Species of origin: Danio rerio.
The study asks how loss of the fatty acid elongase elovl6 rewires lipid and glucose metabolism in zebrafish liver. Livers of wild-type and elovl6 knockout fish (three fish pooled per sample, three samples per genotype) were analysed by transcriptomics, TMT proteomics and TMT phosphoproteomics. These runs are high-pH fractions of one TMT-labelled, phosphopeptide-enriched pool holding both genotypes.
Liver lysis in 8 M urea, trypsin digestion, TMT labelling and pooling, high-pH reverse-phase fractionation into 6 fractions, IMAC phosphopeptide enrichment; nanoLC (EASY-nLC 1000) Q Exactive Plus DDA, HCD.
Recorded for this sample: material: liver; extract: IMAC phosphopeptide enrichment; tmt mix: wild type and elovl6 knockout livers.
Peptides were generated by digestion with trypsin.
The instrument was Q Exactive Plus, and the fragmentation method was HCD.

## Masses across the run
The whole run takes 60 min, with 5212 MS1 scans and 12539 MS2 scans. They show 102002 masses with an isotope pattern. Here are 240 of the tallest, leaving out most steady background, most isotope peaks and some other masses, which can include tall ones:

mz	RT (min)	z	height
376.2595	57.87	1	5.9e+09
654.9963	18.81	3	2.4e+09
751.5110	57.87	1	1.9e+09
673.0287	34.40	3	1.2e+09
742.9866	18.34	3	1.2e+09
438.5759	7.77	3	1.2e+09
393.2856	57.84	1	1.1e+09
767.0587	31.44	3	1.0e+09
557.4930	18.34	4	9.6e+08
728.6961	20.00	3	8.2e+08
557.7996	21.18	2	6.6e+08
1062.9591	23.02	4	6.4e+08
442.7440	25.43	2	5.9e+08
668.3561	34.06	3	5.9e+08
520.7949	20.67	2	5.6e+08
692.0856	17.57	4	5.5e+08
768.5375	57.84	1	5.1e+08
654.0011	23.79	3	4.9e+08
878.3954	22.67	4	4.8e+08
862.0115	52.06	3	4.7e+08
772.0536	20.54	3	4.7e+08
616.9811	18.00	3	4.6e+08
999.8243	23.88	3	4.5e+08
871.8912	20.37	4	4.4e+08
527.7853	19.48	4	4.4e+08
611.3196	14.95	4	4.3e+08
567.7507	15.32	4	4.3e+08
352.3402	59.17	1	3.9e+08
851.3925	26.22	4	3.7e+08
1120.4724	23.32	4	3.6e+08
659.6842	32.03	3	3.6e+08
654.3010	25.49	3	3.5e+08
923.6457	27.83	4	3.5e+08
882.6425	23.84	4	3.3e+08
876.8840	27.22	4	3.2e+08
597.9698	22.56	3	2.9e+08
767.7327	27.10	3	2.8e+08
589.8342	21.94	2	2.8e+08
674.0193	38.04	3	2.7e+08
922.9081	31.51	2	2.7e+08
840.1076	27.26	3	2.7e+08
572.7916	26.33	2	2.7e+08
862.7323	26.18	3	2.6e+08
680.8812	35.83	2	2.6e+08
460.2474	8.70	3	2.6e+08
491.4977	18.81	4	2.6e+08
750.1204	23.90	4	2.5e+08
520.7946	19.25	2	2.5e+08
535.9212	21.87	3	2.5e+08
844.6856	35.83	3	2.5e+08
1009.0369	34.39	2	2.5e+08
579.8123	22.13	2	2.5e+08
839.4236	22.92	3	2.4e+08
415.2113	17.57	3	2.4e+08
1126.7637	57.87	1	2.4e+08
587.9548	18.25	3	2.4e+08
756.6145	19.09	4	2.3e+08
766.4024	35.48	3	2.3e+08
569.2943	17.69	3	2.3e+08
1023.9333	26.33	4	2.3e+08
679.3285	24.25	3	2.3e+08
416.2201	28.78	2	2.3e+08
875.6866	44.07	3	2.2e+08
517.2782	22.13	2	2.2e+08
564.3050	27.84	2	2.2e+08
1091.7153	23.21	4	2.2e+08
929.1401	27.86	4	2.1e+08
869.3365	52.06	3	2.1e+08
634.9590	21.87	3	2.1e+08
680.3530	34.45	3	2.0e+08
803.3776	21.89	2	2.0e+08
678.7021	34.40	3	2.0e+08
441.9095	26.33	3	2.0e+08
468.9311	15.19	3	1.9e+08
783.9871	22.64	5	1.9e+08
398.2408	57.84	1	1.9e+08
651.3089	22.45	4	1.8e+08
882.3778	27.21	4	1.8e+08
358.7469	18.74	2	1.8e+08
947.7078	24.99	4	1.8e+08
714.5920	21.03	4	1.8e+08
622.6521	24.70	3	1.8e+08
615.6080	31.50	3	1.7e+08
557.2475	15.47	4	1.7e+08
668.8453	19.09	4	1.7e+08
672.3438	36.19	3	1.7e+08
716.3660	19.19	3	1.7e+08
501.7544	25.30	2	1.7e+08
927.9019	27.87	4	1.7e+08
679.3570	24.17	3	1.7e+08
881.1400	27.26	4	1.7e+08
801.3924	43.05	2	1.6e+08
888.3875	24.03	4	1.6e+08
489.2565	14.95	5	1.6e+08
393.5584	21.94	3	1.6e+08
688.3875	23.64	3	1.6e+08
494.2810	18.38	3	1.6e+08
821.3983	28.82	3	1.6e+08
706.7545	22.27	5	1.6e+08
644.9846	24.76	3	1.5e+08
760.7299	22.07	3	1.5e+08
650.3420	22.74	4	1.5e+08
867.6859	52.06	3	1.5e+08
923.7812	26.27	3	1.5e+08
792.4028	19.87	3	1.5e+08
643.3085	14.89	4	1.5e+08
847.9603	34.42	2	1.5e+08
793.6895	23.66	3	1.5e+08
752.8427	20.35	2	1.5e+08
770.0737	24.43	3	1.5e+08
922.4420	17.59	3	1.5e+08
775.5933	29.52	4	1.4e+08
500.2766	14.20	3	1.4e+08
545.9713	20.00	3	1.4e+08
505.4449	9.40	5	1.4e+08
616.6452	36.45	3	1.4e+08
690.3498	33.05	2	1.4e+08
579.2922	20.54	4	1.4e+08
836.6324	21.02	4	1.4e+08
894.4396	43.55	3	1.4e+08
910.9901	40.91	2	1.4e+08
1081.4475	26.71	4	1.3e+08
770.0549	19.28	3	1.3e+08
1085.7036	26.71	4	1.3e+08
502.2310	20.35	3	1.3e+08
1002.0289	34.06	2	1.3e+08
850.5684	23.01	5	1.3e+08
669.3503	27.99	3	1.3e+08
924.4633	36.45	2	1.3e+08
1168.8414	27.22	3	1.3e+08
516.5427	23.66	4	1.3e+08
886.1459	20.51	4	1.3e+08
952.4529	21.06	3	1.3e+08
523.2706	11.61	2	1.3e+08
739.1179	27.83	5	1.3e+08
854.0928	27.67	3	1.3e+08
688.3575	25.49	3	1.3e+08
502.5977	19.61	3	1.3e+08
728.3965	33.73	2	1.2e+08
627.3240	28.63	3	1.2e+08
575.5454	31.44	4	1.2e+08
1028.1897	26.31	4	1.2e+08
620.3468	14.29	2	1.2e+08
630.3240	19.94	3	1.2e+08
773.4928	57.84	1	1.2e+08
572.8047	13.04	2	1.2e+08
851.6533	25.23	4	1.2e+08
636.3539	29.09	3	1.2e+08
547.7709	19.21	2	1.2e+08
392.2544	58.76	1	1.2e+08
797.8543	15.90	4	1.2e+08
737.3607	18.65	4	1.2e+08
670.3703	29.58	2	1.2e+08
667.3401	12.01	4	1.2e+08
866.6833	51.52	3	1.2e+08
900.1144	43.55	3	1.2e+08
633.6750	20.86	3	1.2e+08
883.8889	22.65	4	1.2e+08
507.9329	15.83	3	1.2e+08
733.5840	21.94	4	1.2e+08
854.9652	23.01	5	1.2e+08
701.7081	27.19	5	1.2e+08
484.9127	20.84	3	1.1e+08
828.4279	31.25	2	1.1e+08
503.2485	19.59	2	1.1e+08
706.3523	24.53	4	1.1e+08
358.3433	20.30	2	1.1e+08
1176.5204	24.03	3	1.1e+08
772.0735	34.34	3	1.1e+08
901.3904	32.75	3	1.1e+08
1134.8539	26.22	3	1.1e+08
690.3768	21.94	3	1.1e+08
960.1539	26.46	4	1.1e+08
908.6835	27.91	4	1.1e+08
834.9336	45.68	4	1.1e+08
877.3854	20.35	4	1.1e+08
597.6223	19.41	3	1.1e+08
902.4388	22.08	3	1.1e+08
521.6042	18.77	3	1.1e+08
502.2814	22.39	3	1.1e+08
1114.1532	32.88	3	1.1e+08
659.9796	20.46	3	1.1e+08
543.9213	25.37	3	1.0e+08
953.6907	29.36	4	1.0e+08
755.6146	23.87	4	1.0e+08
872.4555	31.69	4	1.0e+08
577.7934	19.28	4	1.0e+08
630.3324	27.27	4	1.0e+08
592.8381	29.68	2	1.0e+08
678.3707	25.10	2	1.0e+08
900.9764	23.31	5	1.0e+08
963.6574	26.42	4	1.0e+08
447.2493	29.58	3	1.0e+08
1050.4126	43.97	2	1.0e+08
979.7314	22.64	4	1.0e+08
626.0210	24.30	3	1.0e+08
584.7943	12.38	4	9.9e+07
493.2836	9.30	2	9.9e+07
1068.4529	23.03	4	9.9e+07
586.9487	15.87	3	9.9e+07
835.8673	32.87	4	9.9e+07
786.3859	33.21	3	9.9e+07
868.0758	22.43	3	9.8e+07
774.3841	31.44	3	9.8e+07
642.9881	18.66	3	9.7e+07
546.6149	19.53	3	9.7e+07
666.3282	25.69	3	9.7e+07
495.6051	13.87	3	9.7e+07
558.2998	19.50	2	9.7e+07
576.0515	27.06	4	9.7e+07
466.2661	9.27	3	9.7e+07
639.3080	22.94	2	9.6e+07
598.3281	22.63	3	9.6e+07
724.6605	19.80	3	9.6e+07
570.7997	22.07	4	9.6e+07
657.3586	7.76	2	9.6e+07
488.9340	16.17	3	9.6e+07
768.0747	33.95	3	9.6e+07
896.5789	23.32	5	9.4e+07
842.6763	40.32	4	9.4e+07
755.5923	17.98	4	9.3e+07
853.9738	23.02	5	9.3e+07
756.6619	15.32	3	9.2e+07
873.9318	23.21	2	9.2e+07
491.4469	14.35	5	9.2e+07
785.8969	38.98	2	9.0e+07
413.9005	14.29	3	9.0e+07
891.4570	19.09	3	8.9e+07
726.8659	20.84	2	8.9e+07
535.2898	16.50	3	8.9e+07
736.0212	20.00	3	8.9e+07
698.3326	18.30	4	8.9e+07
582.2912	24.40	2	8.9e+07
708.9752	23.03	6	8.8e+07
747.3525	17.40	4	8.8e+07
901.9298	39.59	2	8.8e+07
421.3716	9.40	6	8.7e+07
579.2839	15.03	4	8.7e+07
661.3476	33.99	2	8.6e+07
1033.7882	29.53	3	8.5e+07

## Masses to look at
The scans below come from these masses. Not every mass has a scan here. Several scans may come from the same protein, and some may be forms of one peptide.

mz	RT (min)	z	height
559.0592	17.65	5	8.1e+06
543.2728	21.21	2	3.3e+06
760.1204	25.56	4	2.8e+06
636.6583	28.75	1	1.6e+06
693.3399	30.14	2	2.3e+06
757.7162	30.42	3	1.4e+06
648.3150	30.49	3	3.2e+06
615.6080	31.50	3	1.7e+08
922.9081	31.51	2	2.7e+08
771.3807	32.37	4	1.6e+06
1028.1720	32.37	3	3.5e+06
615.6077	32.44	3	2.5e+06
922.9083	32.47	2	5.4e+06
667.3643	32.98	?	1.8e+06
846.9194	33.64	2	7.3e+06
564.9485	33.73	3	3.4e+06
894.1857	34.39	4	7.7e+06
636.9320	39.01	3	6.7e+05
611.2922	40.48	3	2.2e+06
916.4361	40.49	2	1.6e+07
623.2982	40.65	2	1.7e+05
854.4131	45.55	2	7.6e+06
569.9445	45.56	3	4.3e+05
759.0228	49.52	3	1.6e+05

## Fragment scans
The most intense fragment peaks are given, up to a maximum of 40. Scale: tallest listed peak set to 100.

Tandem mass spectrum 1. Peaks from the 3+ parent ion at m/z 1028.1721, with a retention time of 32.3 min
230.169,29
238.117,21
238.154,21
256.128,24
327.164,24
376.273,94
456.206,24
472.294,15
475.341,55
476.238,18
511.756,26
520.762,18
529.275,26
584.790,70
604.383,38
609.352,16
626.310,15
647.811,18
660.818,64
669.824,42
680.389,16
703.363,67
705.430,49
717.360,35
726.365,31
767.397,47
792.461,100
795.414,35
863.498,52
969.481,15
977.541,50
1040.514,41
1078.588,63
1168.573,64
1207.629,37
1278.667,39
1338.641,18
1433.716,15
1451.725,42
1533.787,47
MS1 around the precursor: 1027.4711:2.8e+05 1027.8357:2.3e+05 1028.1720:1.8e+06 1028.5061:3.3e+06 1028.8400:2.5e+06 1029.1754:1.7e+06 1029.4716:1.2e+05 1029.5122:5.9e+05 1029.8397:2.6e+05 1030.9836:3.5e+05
Possible identities: {"(tmt)-LEHADSSAQT(ph)SLPSAAETNASTEVK(tmt)": 0.80, "(tmt)-LEHADSSAQTS(ph)LPSAAETNASTEVK(tmt)": 0.20}
The site of the modification is ambiguous.
From: Optineurin (optn, Q5RI56)
Ion assignments under the best match: 230.17 is tag ion | 238.12 is int(PSA-18) | 256.13 is int(PSA) | 327.16 is int(PSAA) | 376.27 is y1 | 456.21 is int(PSAAE) | 472.29 is b2 | 475.34 is y2 | 476.24 is b7-18^2 | 511.76 is b8-18^2 | 520.76 is b8^2 | 584.79 is b9^2 | 604.38 is y3 | 609.35 is b3 | 626.31 is b10-98^2 | 669.82 is b11-98^2 | 680.39 is b4 | 705.43 is y4 | 726.37 is b12-98^2 | 767.40 is y13^2 | 792.46 is y5 | 795.41 is b5 | 863.50 is y6 | 969.48 is b7 | 977.54 is y7 | 1040.51 is b8 | 1078.59 is y8 | 1168.57 is b9 | 1207.63 is y9 | 1278.67 is y10 | 1338.64 is b11-98 | 1451.73 is b12-98 | 1533.79 is y13

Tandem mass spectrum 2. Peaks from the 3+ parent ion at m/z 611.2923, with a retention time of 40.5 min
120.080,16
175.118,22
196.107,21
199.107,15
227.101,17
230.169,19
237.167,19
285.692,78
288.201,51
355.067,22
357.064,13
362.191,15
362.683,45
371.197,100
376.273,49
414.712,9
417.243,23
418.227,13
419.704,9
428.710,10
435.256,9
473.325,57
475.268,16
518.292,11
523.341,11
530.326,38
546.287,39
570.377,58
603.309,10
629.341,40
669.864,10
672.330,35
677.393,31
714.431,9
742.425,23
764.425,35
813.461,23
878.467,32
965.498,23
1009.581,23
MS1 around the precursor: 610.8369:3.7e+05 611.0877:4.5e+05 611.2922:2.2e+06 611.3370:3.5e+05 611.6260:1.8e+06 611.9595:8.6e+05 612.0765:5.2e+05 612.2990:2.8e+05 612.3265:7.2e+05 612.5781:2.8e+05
Possible identities: {"(tmt)-MGQGS(ph)PSNSFIEIR": 0.98}
From: Optineurin (optn, Q5RI56)
Ion assignments: 120.08 is F immonium | 175.12 is y1 | 230.17 is tag ion | 288.20 is y2 | 417.24 is y3 | 418.23 is b2 | 518.29 is a3 | 530.33 is y4 | 546.29 is b3 | 603.31 is b4 | 672.33 is b5-98 | 677.39 is y5 | 764.43 is y6 | 878.47 is y7 | 965.50 is y8

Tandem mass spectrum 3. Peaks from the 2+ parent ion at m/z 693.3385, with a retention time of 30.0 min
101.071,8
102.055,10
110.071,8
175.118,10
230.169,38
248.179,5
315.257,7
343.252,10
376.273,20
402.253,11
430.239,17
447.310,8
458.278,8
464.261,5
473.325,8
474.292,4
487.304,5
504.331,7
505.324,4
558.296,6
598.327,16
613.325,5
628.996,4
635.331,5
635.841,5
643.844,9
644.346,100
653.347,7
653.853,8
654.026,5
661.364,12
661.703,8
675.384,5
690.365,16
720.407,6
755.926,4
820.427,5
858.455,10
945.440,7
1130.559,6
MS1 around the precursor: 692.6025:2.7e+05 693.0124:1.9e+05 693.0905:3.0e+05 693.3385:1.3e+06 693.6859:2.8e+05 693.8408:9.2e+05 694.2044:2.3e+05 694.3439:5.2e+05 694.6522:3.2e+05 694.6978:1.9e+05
Possible identities: {"(tmt)-IMTDVS(ph)PTGR": 0.85}
From: Crystallin beta-gamma domain-containing 1a (crybg1a, F1QAH5)
Ion assignments: 175.12 is y1 | 230.17 is tag ion | 315.26 is a1 | 343.25 is b1 | 430.24 is y4 | 474.29 is b2 | 598.33 is y6-98 | 644.35 is p-98^2 | 690.37 is b4 | 858.46 is b6-98 | 945.44 is y9-98

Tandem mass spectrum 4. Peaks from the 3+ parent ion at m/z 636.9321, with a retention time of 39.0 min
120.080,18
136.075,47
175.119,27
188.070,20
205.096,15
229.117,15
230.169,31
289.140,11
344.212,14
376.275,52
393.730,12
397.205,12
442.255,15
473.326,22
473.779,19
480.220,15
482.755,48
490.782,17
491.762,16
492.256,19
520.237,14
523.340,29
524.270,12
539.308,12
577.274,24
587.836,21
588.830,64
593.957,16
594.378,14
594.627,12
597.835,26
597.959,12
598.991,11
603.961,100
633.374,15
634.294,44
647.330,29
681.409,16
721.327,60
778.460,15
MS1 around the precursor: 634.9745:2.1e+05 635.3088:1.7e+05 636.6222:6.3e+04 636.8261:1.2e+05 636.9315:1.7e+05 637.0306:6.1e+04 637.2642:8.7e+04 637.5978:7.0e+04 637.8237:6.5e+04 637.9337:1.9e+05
Possible identities: {"(tmt)-NFS(ph)SLS(ph)YSGPSMSR": 0.55, "(tmt)-NFSS(ph)LS(ph)YSGPSMSR": 0.20, "(tmt)-NFS(ph)SLSY(ph)SGPSMSR": 0.10, "(tmt)-NFSS(ph)LSY(ph)SGPSMSR": 0.05}
The site of the modification is ambiguous.
From: Keratin, type II cytoskeletal 8 (krt8, Q6NWF6) (or a close relative)
Ion assignments under the best match: 120.08 is F immonium | 136.08 is Y immonium | 175.12 is y1 | 230.17 is tag ion | 289.14 is y5^2 | 344.21 is b1 | 480.22 is y4 | 577.27 is y5 | 634.29 is y6 | 647.33 is b4-98 | 721.33 is y7

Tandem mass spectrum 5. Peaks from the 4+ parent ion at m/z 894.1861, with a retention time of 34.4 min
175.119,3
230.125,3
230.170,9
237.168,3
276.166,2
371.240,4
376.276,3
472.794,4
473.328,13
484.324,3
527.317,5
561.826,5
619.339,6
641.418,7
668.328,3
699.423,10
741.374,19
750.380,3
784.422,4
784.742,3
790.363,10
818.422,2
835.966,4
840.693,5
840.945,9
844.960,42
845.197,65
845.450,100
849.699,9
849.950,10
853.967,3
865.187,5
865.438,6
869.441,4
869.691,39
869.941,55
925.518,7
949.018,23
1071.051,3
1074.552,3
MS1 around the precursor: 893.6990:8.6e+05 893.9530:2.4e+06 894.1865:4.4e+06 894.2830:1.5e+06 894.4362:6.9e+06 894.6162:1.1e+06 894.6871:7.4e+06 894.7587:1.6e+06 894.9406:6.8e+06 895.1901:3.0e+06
Possible identities: {"(tmt)-IVSRS(ph)GIES(ph)DEDPEAK(tmt)SETPEPK(tmt)PE": 0.45, "(tmt)-IVS(ph)RSGIES(ph)DEDPEAK(tmt)SETPEPK(tmt)PE": 0.35, "(tmt)-IVS(ph)RS(ph)GIESDEDPEAK(tmt)SETPEPK(tmt)PE": 0.05}
The site of the modification is ambiguous.
From: Myosin-9 isoform X1 (myh9b, A0AC58J082)
Ion assignments under the best match: 230.17 is tag ion | 527.32 is b8-98^2 | 668.33 is b10-98^2 | 699.42 is y4 | 790.36 is b12-98^2 | 835.97 is y11^2 | 869.69 is p-98^4 | 869.94 is p-98^4+i | 925.52 is y6 | 949.02 is y13^2 | 1071.05 is y15^2

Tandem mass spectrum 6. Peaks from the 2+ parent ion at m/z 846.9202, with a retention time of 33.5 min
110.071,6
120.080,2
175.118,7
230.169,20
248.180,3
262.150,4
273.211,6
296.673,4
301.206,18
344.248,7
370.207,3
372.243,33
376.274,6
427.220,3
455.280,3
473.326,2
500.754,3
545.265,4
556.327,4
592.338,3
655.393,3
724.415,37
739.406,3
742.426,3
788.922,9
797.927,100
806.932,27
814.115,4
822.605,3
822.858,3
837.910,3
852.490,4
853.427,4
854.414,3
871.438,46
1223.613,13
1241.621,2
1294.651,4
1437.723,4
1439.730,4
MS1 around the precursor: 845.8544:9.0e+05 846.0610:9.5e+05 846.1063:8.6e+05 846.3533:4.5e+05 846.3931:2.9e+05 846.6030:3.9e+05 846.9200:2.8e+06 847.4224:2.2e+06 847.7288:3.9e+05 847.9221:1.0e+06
Possible identities: {"(tmt)-AAPSVS(ph)PPGTWASR": 0.98}
From: LIM domain-containing protein 1 isoform X1 (limd1a, A0AC58HIF7)
Ion assignments: 175.12 is y1 | 230.17 is tag ion | 262.15 is y2 | 273.21 is a1 | 301.21 is b1 | 344.25 is a2 | 372.24 is b2 | 427.22 is y8-18^2 | 556.33 is b4 | 655.39 is b5 | 724.42 is b6-98 | 797.93 is p-98^2 | 837.91 is p-18^2 | 853.43 is y8-18 | 854.41 is y8-17 | 871.44 is y8 | 1223.61 is y12-98 | 1294.65 is y13-98

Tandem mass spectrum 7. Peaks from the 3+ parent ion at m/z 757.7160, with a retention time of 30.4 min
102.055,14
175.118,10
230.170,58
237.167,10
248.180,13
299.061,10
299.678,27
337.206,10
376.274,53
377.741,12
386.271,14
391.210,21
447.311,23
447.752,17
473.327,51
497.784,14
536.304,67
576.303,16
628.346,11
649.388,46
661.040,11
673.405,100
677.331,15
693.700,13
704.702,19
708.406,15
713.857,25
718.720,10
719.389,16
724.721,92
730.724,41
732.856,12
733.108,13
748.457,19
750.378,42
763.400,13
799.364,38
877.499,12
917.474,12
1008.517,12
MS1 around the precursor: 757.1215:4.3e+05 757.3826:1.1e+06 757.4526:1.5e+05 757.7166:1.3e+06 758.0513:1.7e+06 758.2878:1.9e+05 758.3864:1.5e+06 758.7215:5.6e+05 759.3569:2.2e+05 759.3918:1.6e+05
Possible identities: {"(tmt)-IVSRS(ph)GIESDEDPEAK(tmt) picked at isotope +1": 0.60, "(tmt)-IVS(ph)RSGIESDEDPEAK(tmt) picked at isotope +1": 0.30}
The site of the modification is ambiguous.
From: Myosin-9 isoform X1 (myh9b, A0AC58J082)
Ion assignments under the best match: 102.06 is E immonium | 230.17 is tag ion | 337.21 is y4^2 | 376.27 is y1 | 377.74 is b5-98^2 | 447.31 is y2 | 576.30 is b8^2 | 628.35 is b10-98^2 | 673.41 is y4 | 677.33 is b10^2 | 724.72 is p-98^3 | 750.38 is b12-98^2 | 799.36 is b12^2 | 917.47 is y6

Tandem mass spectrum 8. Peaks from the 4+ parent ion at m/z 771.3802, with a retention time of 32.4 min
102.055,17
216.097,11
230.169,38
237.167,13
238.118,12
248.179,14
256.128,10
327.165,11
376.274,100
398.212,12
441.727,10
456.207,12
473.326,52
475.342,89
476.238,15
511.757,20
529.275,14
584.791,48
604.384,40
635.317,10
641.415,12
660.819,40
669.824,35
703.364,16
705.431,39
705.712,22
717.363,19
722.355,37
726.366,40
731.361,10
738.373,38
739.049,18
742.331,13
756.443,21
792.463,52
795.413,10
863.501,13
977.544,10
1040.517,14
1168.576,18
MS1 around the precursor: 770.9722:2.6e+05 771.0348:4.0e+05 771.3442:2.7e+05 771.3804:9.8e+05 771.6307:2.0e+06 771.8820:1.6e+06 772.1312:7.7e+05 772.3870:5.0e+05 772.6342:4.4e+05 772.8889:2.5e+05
Possible identities: {"(tmt)-LEHADSSAQTS(ph)LPSAAETNASTEVK(tmt)": 0.90, "(tmt)-LEHADSSAQT(ph)SLPSAAETNASTEVK(tmt)": 0.05}
The site of the modification is ambiguous.
From: Optineurin (optn, Q5RI56)
Ion assignments under the best match: 102.06 is E immonium | 216.10 is int(TN) | 230.17 is tag ion | 238.12 is int(PSA-18) | 256.13 is int(PSA) | 327.17 is int(PSAA) | 376.27 is y1 | 398.21 is b5^2 | 441.73 is b6^2 | 456.21 is int(PSAAE) | 475.34 is y2 | 476.24 is b7-18^2 | 511.76 is b8-18^2 | 584.79 is b9^2 | 604.38 is y3 | 635.32 is b10^2 | 669.82 is b11-98^2 | 705.43 is y4 | 726.37 is b12-98^2 | 792.46 is y5 | 795.41 is b5 | 863.50 is y6 | 977.54 is y7 | 1040.52 is b8 | 1168.58 is b9

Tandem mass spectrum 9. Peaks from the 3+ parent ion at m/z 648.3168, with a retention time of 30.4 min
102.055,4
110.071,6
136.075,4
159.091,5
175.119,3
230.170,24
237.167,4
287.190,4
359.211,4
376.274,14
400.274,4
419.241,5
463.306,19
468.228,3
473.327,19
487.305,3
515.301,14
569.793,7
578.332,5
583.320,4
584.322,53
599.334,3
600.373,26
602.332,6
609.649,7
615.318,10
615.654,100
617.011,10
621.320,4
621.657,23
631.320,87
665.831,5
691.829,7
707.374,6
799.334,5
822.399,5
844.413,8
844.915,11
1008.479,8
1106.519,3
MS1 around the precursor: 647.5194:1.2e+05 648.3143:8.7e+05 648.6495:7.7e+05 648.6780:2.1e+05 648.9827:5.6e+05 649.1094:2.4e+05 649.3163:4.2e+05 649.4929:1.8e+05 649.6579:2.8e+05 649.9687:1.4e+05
Possible identities: {"(tmt)-GLDS(ph)PRWDEDSK(tmt)": 0.99}
From: Membrane-associated guanylate kinase, WW and PDZ domain-containing protein 3 (magi3a, A0A0R4IGT8)
Ion assignments: 102.06 is E immonium | 159.09 is W immonium | 230.17 is tag ion | 287.19 is b1 | 376.27 is y1 | 400.27 is b2 | 419.24 is b6-98^2 | 463.31 is y2 | 468.23 is b6^2 | 487.31 is a3 | 515.30 is b3 | 569.79 is b8-98^2 | 578.33 is y3 | 584.32 is b4-98 | 615.65 is p-98^3 | 631.32 is y8^2 | 665.83 is y9-98^2 | 691.83 is b10-98^2 | 707.37 is y4 | 799.33 is int(PRWDED) | 822.40 is y5 | 1008.48 is y6

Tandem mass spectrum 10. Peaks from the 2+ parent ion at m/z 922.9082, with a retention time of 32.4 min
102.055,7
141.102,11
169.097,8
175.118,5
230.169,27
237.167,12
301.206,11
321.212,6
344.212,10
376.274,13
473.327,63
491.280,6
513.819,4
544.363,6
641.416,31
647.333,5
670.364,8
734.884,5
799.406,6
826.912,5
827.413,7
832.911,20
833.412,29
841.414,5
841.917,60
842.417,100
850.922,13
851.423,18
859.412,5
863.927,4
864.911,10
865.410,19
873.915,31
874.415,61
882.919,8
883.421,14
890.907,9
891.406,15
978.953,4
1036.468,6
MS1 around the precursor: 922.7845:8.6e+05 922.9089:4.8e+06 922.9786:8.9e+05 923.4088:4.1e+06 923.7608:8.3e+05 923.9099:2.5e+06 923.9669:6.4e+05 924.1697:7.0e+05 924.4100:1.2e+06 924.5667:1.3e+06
Possible identities: {"(tmt)-NFS(ph)SLSYSGPSM(ox)SR": 0.35, "(tmt)-NFSS(ph)LSYSGPSM(ox)SR": 0.30, "(tmt)-NFSSLS(ph)YSGPSM(ox)SR": 0.10, "(tmt)-NFSSLSY(ph)SGPSM(ox)SR": 0.05}
The site of the modification is ambiguous.
From: Keratin, type II cytoskeletal 8 (krt8, Q6NWF6) (or a close relative), if the peptide is right
Ion assignments under the best match: 175.12 is y1 | 230.17 is tag ion | 344.21 is b1 | 491.28 is b2 | 647.33 is b4-98 | 873.92 is p-98^2 | 874.42 is p-98^2+i | 890.91 is p-64^2 | 891.41 is p-64^2+i

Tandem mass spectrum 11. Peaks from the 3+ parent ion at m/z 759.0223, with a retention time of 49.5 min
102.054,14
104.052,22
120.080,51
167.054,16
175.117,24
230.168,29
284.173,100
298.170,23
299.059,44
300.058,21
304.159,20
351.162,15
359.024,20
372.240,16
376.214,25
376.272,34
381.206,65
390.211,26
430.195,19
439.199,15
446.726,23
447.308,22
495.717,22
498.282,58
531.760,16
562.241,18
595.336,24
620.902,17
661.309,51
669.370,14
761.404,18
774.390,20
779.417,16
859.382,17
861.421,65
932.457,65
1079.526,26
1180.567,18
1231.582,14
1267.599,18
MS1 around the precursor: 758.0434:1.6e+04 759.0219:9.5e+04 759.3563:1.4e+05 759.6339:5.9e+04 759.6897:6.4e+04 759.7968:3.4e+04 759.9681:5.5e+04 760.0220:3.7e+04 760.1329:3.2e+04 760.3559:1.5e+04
Possible identities: {"(tmt)-AAGS(ph)PPSMSTFASIVEEER": 0.99}
From: Inhibitor of Bruton tyrosine kinase (ibtk, A0AA52Z2H7)
Ion assignments: 102.05 is E immonium | 104.05 is M immonium | 120.08 is F immonium | 175.12 is y1 | 230.17 is tag ion | 304.16 is y2 | 372.24 is b2 | 498.28 is b4-98 | 562.24 is y4 | 595.34 is b5-98 | 661.31 is y5 | 774.39 is y6 | 779.42 is b7-98 | 859.38 is b7-18 | 861.42 is y7 | 932.46 is y8 | 1079.53 is y9 | 1180.57 is y10 | 1267.60 is y11

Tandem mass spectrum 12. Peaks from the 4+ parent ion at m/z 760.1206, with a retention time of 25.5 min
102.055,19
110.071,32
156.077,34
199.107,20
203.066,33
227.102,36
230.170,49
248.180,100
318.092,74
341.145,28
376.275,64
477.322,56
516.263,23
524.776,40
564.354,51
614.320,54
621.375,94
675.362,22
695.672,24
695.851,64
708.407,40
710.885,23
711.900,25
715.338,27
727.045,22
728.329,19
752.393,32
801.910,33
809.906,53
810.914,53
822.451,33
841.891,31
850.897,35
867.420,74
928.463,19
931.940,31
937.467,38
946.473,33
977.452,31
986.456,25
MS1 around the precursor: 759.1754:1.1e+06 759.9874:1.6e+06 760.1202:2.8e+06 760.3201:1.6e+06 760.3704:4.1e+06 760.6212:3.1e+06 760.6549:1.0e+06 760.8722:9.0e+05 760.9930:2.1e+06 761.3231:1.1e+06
Possible identities: {"(tmt)-QS(ph)FSEDK(tmt)SPSSPSSPENSGSTK(tmt)": 0.40, "(tmt)-QSFSEDK(tmt)S(ph)PSSPSSPENSGSTK(tmt)": 0.30, "(tmt)-QSFS(ph)EDK(tmt)SPSSPSSPENSGSTK(tmt)": 0.15}
The site of the modification is ambiguous.
From: Crystallin beta-gamma domain-containing 1a (crybg1a, F1QAH5)
Ion assignments under the best match: 102.06 is E immonium | 230.17 is tag ion | 341.15 is int(PEN) | 376.28 is y1 | 477.32 is y2 | 516.26 is y8-17^2 | 524.78 is y8^2 | 564.35 is y3 | 621.38 is y4 | 675.36 is b8-98^2 | 708.41 is y5 | 715.34 is b8-18^2 | 810.91 is b11-98^2 | 822.45 is y6 | 850.90 is b11-18^2 | 946.47 is b14-98^2 | 986.46 is b14-18^2

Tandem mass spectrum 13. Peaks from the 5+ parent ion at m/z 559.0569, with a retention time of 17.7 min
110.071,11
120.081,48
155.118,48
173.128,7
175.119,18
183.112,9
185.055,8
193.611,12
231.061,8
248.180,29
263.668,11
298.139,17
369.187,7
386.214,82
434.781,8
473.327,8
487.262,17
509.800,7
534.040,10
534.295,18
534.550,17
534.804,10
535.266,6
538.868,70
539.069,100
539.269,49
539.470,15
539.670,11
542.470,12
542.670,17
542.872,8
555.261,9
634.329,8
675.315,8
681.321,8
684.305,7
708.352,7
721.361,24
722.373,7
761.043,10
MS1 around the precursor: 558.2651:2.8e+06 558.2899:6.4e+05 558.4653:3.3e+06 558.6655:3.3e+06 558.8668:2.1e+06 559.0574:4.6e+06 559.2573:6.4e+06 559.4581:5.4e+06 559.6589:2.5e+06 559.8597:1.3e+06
Possible identities: {"(tmt)-SLDDGTGGHHHHT(ph)PNPTSFTPNR": 0.40, "(tmt)-S(ph)LDDGTGGHHHHTPNPTSFTPNR": 0.25, "(tmt)-SLDDGTGGHHHHTPNPT(ph)SFTPNR": 0.15}
The site of the modification is ambiguous.
From: Proto-oncogene tyrosine-protein kinase Src (src, Q1JPZ3)
Ion assignments under the best match: 110.07 is H immonium | 120.08 is F immonium | 175.12 is y1 | 193.61 is y3^2 | 369.19 is y3-17 | 386.21 is y3 | 487.26 is y4 | 634.33 is y5 | 721.36 is y6

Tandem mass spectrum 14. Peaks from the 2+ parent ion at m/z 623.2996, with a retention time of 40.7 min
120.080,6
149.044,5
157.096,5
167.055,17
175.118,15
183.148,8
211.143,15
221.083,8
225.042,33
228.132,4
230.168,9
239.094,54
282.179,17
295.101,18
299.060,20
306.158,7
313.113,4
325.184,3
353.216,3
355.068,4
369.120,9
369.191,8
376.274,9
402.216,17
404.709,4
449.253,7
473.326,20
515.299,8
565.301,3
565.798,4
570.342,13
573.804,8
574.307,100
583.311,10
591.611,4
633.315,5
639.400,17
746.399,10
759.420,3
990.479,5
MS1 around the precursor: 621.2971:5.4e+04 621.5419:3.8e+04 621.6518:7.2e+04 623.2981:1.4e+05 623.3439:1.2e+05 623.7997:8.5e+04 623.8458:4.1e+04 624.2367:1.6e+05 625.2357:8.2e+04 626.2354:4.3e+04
Possible identities: {"(tmt)-GDLPFT(ph)MR": 0.85}
From: Myosin-9 isoform X1 (myh9b, A0AC58J082)
Ion assignments: 120.08 is F immonium | 175.12 is y1 | 230.17 is tag ion | 306.16 is y2 | 402.22 is b2 | 515.30 is b3 | 574.31 is p-98^2 | 633.32 is y5-98 | 746.40 is y6-98 | 759.42 is b5

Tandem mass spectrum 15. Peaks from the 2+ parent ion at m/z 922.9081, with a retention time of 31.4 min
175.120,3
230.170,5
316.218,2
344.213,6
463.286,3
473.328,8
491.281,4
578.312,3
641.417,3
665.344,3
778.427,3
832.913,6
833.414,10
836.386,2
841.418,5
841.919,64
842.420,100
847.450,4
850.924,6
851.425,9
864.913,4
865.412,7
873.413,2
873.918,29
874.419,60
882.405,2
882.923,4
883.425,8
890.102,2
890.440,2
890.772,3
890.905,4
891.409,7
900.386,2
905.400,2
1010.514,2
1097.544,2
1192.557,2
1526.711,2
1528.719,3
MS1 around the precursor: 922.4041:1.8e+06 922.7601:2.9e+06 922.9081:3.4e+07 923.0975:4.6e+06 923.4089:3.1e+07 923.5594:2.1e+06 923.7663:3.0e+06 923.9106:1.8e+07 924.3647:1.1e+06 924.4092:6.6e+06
Possible identities: {"(tmt)-NFSSLS(ph)YSGPSM(ox)SR": 0.95}
From: Keratin, type II cytoskeletal 8 (krt8, Q6NWF6) (or a close relative)
Ion assignments: 175.12 is y1 | 230.17 is tag ion | 316.22 is a1 | 344.21 is b1 | 463.29 is a2 | 491.28 is b2 | 578.31 is b3 | 665.34 is b4 | 778.43 is b5 | 836.39 is y8-64 | 847.45 is b6-98 | 873.92 is p-98^2 | 874.42 is p-98^2+i | 890.91 is p-64^2 | 891.41 is p-64^2+i | 900.39 is y8 | 1010.51 is b7-98 | 1097.54 is b8-98

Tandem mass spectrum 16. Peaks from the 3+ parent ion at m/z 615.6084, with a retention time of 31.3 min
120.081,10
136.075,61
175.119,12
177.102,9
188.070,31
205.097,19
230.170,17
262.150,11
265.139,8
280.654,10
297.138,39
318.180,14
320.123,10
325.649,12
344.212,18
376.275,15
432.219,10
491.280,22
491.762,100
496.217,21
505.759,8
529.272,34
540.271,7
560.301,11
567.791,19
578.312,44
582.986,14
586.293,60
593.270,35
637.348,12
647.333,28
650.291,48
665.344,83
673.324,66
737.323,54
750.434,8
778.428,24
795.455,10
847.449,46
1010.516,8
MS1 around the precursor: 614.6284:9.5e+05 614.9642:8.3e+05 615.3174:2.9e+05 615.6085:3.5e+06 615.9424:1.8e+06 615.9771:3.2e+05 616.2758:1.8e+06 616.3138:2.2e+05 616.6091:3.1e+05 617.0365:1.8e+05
The same neutral mass as scan 15, at another charge and at about the same time. Shared peaks include that scan's b1, b2, b3, b4, b5 and y1.
Possible identities: {"(tmt)-NFSSLS(ph)YSGPSM(ox)SR": 0.98}
From: Keratin, type II cytoskeletal 8 (krt8, Q6NWF6) (or a close relative)
Ion assignments: 120.08 is F immonium | 136.08 is Y immonium | 175.12 is y1 | 205.10 is y3^2 | 230.17 is tag ion | 262.15 is y2 | 265.14 is y5-64^2 | 297.14 is y5^2 | 325.65 is y6^2 | 344.21 is b1 | 432.22 is y4-64 | 491.28 is b2 | 496.22 is y4 | 529.27 is y5-64 | 560.30 is b3-18 | 578.31 is b3 | 586.29 is y6-64 | 593.27 is y5 | 637.35 is a4 | 647.33 is b4-18 | 650.29 is y6 | 665.34 is b4 | 673.32 is y7-64 | 737.32 is y7 | 750.43 is a5 | 778.43 is b5 | 847.45 is b6-98 | 1010.52 is b7-98

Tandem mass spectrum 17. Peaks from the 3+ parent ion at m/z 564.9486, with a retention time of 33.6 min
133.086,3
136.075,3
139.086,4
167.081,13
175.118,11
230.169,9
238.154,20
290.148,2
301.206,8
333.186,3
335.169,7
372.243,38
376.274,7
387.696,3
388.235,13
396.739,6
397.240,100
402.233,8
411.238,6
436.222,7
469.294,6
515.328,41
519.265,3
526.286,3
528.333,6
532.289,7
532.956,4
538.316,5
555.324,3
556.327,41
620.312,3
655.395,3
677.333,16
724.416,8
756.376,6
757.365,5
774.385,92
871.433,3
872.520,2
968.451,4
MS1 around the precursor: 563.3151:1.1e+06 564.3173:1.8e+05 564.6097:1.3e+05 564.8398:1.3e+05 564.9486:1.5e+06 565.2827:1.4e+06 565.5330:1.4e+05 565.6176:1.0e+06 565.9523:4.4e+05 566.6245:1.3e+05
The same neutral mass as scan 6, in a different charge state and at about the same time. Recurring here: scan 6's b1, b2, b4, b5, y1 and y8.
Possible identities: {"(tmt)-AAPSVS(ph)PPGTWASR": 0.99}
From: LIM domain-containing protein 1 isoform X1 (limd1a, A0AC58HIF7)
Ion assignments: 175.12 is y1 | 230.17 is tag ion | 301.21 is b1 | 333.19 is y3 | 372.24 is b2 | 387.70 is y7^2 | 436.22 is y8^2 | 469.29 is b3 | 519.27 is y4 | 528.33 is a4 | 532.29 is p-98^3 | 538.32 is b4-18 | 556.33 is b4 | 620.31 is y5 | 655.40 is b5 | 677.33 is y6 | 724.42 is b6-98 | 756.38 is y7-18 | 757.37 is y7-17 | 774.39 is y7 | 871.43 is y8

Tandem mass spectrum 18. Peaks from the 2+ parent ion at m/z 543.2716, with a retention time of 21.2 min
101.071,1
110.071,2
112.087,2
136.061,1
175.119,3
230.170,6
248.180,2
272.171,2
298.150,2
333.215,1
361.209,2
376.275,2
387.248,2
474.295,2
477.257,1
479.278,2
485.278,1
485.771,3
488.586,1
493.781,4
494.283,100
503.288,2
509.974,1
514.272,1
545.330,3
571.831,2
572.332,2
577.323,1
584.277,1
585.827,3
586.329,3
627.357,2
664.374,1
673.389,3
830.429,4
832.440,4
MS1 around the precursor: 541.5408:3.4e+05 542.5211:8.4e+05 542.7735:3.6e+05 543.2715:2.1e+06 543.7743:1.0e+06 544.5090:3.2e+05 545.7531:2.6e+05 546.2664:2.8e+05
Possible identities: {"(tmt)-MLAQAS(ph)R": 0.98}
From: Inhibitor of Bruton tyrosine kinase (ibtk, A0AA52Z2H7)
Ion assignments: 101.07 is Q immonium | 112.09 is R-17 immonium | 175.12 is y1 | 230.17 is tag ion | 333.22 is a1 | 361.21 is b1 | 474.30 is b2 | 494.28 is p-98^2 | 514.27 is y5-98 | 545.33 is b3 | 627.36 is y6-98 | 673.39 is b4

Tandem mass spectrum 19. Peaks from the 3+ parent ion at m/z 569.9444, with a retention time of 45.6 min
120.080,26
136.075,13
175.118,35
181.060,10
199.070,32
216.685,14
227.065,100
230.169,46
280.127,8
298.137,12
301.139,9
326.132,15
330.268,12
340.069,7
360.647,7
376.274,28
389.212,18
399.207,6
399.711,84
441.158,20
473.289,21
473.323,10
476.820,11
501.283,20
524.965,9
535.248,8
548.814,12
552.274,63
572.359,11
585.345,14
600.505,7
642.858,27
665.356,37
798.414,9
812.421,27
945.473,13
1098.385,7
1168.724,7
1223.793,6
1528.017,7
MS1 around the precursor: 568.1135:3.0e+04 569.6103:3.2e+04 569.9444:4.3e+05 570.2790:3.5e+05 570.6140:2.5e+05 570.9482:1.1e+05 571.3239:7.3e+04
Possible identities: {"(ac)-S(ph)DVDK(tmt)FLYVDR": 0.99}
From: Myosin-9 isoform X1 (myh9b, A0AC58J082)
Ion assignments: 120.08 is F immonium | 136.08 is Y immonium | 175.12 is y1 | 227.07 is b2-98 | 230.17 is tag ion | 326.13 is b3-98 | 389.21 is y3 | 399.71 is b5-98^2 | 441.16 is b4-98 | 473.29 is int(DK(tmt)) | 535.25 is y4-17 | 552.27 is y4 | 572.36 is int(VDK(tmt)) | 585.35 is y7^2 | 642.86 is y8^2 | 665.36 is y5 | 798.41 is b5-98 | 812.42 is y6

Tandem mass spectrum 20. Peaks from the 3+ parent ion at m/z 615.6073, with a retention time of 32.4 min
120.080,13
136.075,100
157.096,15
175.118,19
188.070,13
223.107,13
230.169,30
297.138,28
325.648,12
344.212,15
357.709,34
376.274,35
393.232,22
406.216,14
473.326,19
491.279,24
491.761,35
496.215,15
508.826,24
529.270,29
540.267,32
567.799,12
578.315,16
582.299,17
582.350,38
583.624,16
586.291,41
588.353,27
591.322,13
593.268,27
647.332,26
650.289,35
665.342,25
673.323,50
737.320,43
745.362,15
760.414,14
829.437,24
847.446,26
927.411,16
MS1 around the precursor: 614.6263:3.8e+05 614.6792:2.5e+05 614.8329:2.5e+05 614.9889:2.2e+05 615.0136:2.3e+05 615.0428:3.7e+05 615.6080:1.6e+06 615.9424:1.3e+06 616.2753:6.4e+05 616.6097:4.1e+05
The same neutral mass as scan 15, at another charge. Recurring here: scan 15's b1, b2, b3, b4 and y1.
Possible identities: {"(tmt)-NFSSLS(ph)YSGPSM(ox)SR": 0.60, "(tmt)-NFSS(ph)LSYSGPSM(ox)SR": 0.25, "(tmt)-NFSSLSY(ph)SGPSM(ox)SR": 0.05}
The site of the modification is ambiguous.
From: Keratin, type II cytoskeletal 8 (krt8, Q6NWF6) (or a close relative)
Ion assignments under the best match: 120.08 is F immonium | 136.08 is Y immonium | 175.12 is y1 | 230.17 is tag ion | 297.14 is y5^2 | 325.65 is y6^2 | 344.21 is b1 | 491.28 is b2 | 496.22 is y4 | 529.27 is y5-64 | 578.32 is b3 | 586.29 is y6-64 | 593.27 is y5 | 647.33 is b4-18 | 650.29 is y6 | 665.34 is b4 | 673.32 is y7-64 | 737.32 is y7 | 760.41 is b5-18 | 847.45 is b6-98 | 927.41 is b6-18

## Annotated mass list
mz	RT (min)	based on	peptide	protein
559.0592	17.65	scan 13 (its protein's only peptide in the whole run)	(tmt)-SLDDGTGGHHHHT(ph)PNPTSFTPNR (site uncertain)	src (rests on one peptide)
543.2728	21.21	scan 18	(tmt)-MLAQAS(ph)R	ibtk
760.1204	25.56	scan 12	(tmt)-QS(ph)FSEDK(tmt)SPSSPSSPENSGSTK(tmt) (site uncertain)	crybg1a
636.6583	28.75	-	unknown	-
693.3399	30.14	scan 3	(tmt)-IMTDVS(ph)PTGR	crybg1a
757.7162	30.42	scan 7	(tmt)-IVSRS(ph)GIESDEDPEAK(tmt) picked at isotope +1 (site uncertain)	myh9b
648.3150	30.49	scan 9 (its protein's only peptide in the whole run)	(tmt)-GLDS(ph)PRWDEDSK(tmt)	magi3a (rests on one peptide)
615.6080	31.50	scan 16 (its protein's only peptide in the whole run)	(tmt)-NFSSLS(ph)YSGPSM(ox)SR	krt8 (or a close relative) (rests on one peptide)
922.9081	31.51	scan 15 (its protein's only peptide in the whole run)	(tmt)-NFSSLS(ph)YSGPSM(ox)SR	krt8 (or a close relative) (rests on one peptide)
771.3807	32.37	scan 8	(tmt)-LEHADSSAQTS(ph)LPSAAETNASTEVK(tmt) (site uncertain)	optn
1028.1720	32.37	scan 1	(tmt)-LEHADSSAQT(ph)SLPSAAETNASTEVK(tmt) (site uncertain)	optn
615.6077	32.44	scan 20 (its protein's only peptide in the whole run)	(tmt)-NFSSLS(ph)YSGPSM(ox)SR (site uncertain)	krt8 (or a close relative) (rests on one peptide)
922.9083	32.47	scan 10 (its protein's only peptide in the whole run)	(tmt)-NFS(ph)SLSYSGPSM(ox)SR (only a guess)	krt8 (or a close relative), if the peptide is right (rests on one peptide)
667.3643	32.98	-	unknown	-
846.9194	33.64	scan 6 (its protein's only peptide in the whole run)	(tmt)-AAPSVS(ph)PPGTWASR	limd1a (rests on one peptide)
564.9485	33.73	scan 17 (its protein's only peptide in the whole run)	(tmt)-AAPSVS(ph)PPGTWASR	limd1a (rests on one peptide)
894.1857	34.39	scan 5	(tmt)-IVSRS(ph)GIES(ph)DEDPEAK(tmt)SETPEPK(tmt)PE (site uncertain)	myh9b
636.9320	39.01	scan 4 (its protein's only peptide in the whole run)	(tmt)-NFS(ph)SLS(ph)YSGPSMSR (site uncertain)	krt8 (or a close relative) (rests on one peptide)
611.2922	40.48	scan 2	(tmt)-MGQGS(ph)PSNSFIEIR	optn
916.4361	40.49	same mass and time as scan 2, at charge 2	(tmt)-MGQGS(ph)PSNSFIEIR	optn
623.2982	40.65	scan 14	(tmt)-GDLPFT(ph)MR	myh9b
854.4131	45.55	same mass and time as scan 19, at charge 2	(ac)-S(ph)DVDK(tmt)FLYVDR	myh9b
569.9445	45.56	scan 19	(ac)-S(ph)DVDK(tmt)FLYVDR	myh9b
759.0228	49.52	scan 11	(tmt)-AAGS(ph)PPSMSTFASIVEEER	ibtk

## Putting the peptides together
- Scans 1, 2 and 8: 2 peptides of Optineurin (optn, Q5RI56). These scans cover residues 136-149 and 217-241 of its 517 residues.
- Scans 3 and 12: 2 peptides of Crystallin beta-gamma domain-containing 1a (crybg1a, F1QAH5). These scans cover residues 804-825 and 911-920 of its 2843 residues.
- Scans 5, 7, 14 and 19: 4 peptides of Myosin-9 isoform X1 (myh9b, A0AC58J082). These scans cover residues 2-12, 1927-1934 and 1936-1960 of its 1960 residues.
- Scans 11 and 18: 2 peptides of Inhibitor of Bruton tyrosine kinase (ibtk, A0AA52Z2H7). These scans cover residues 1160-1166 and 1255-1273 of its 1332 residues.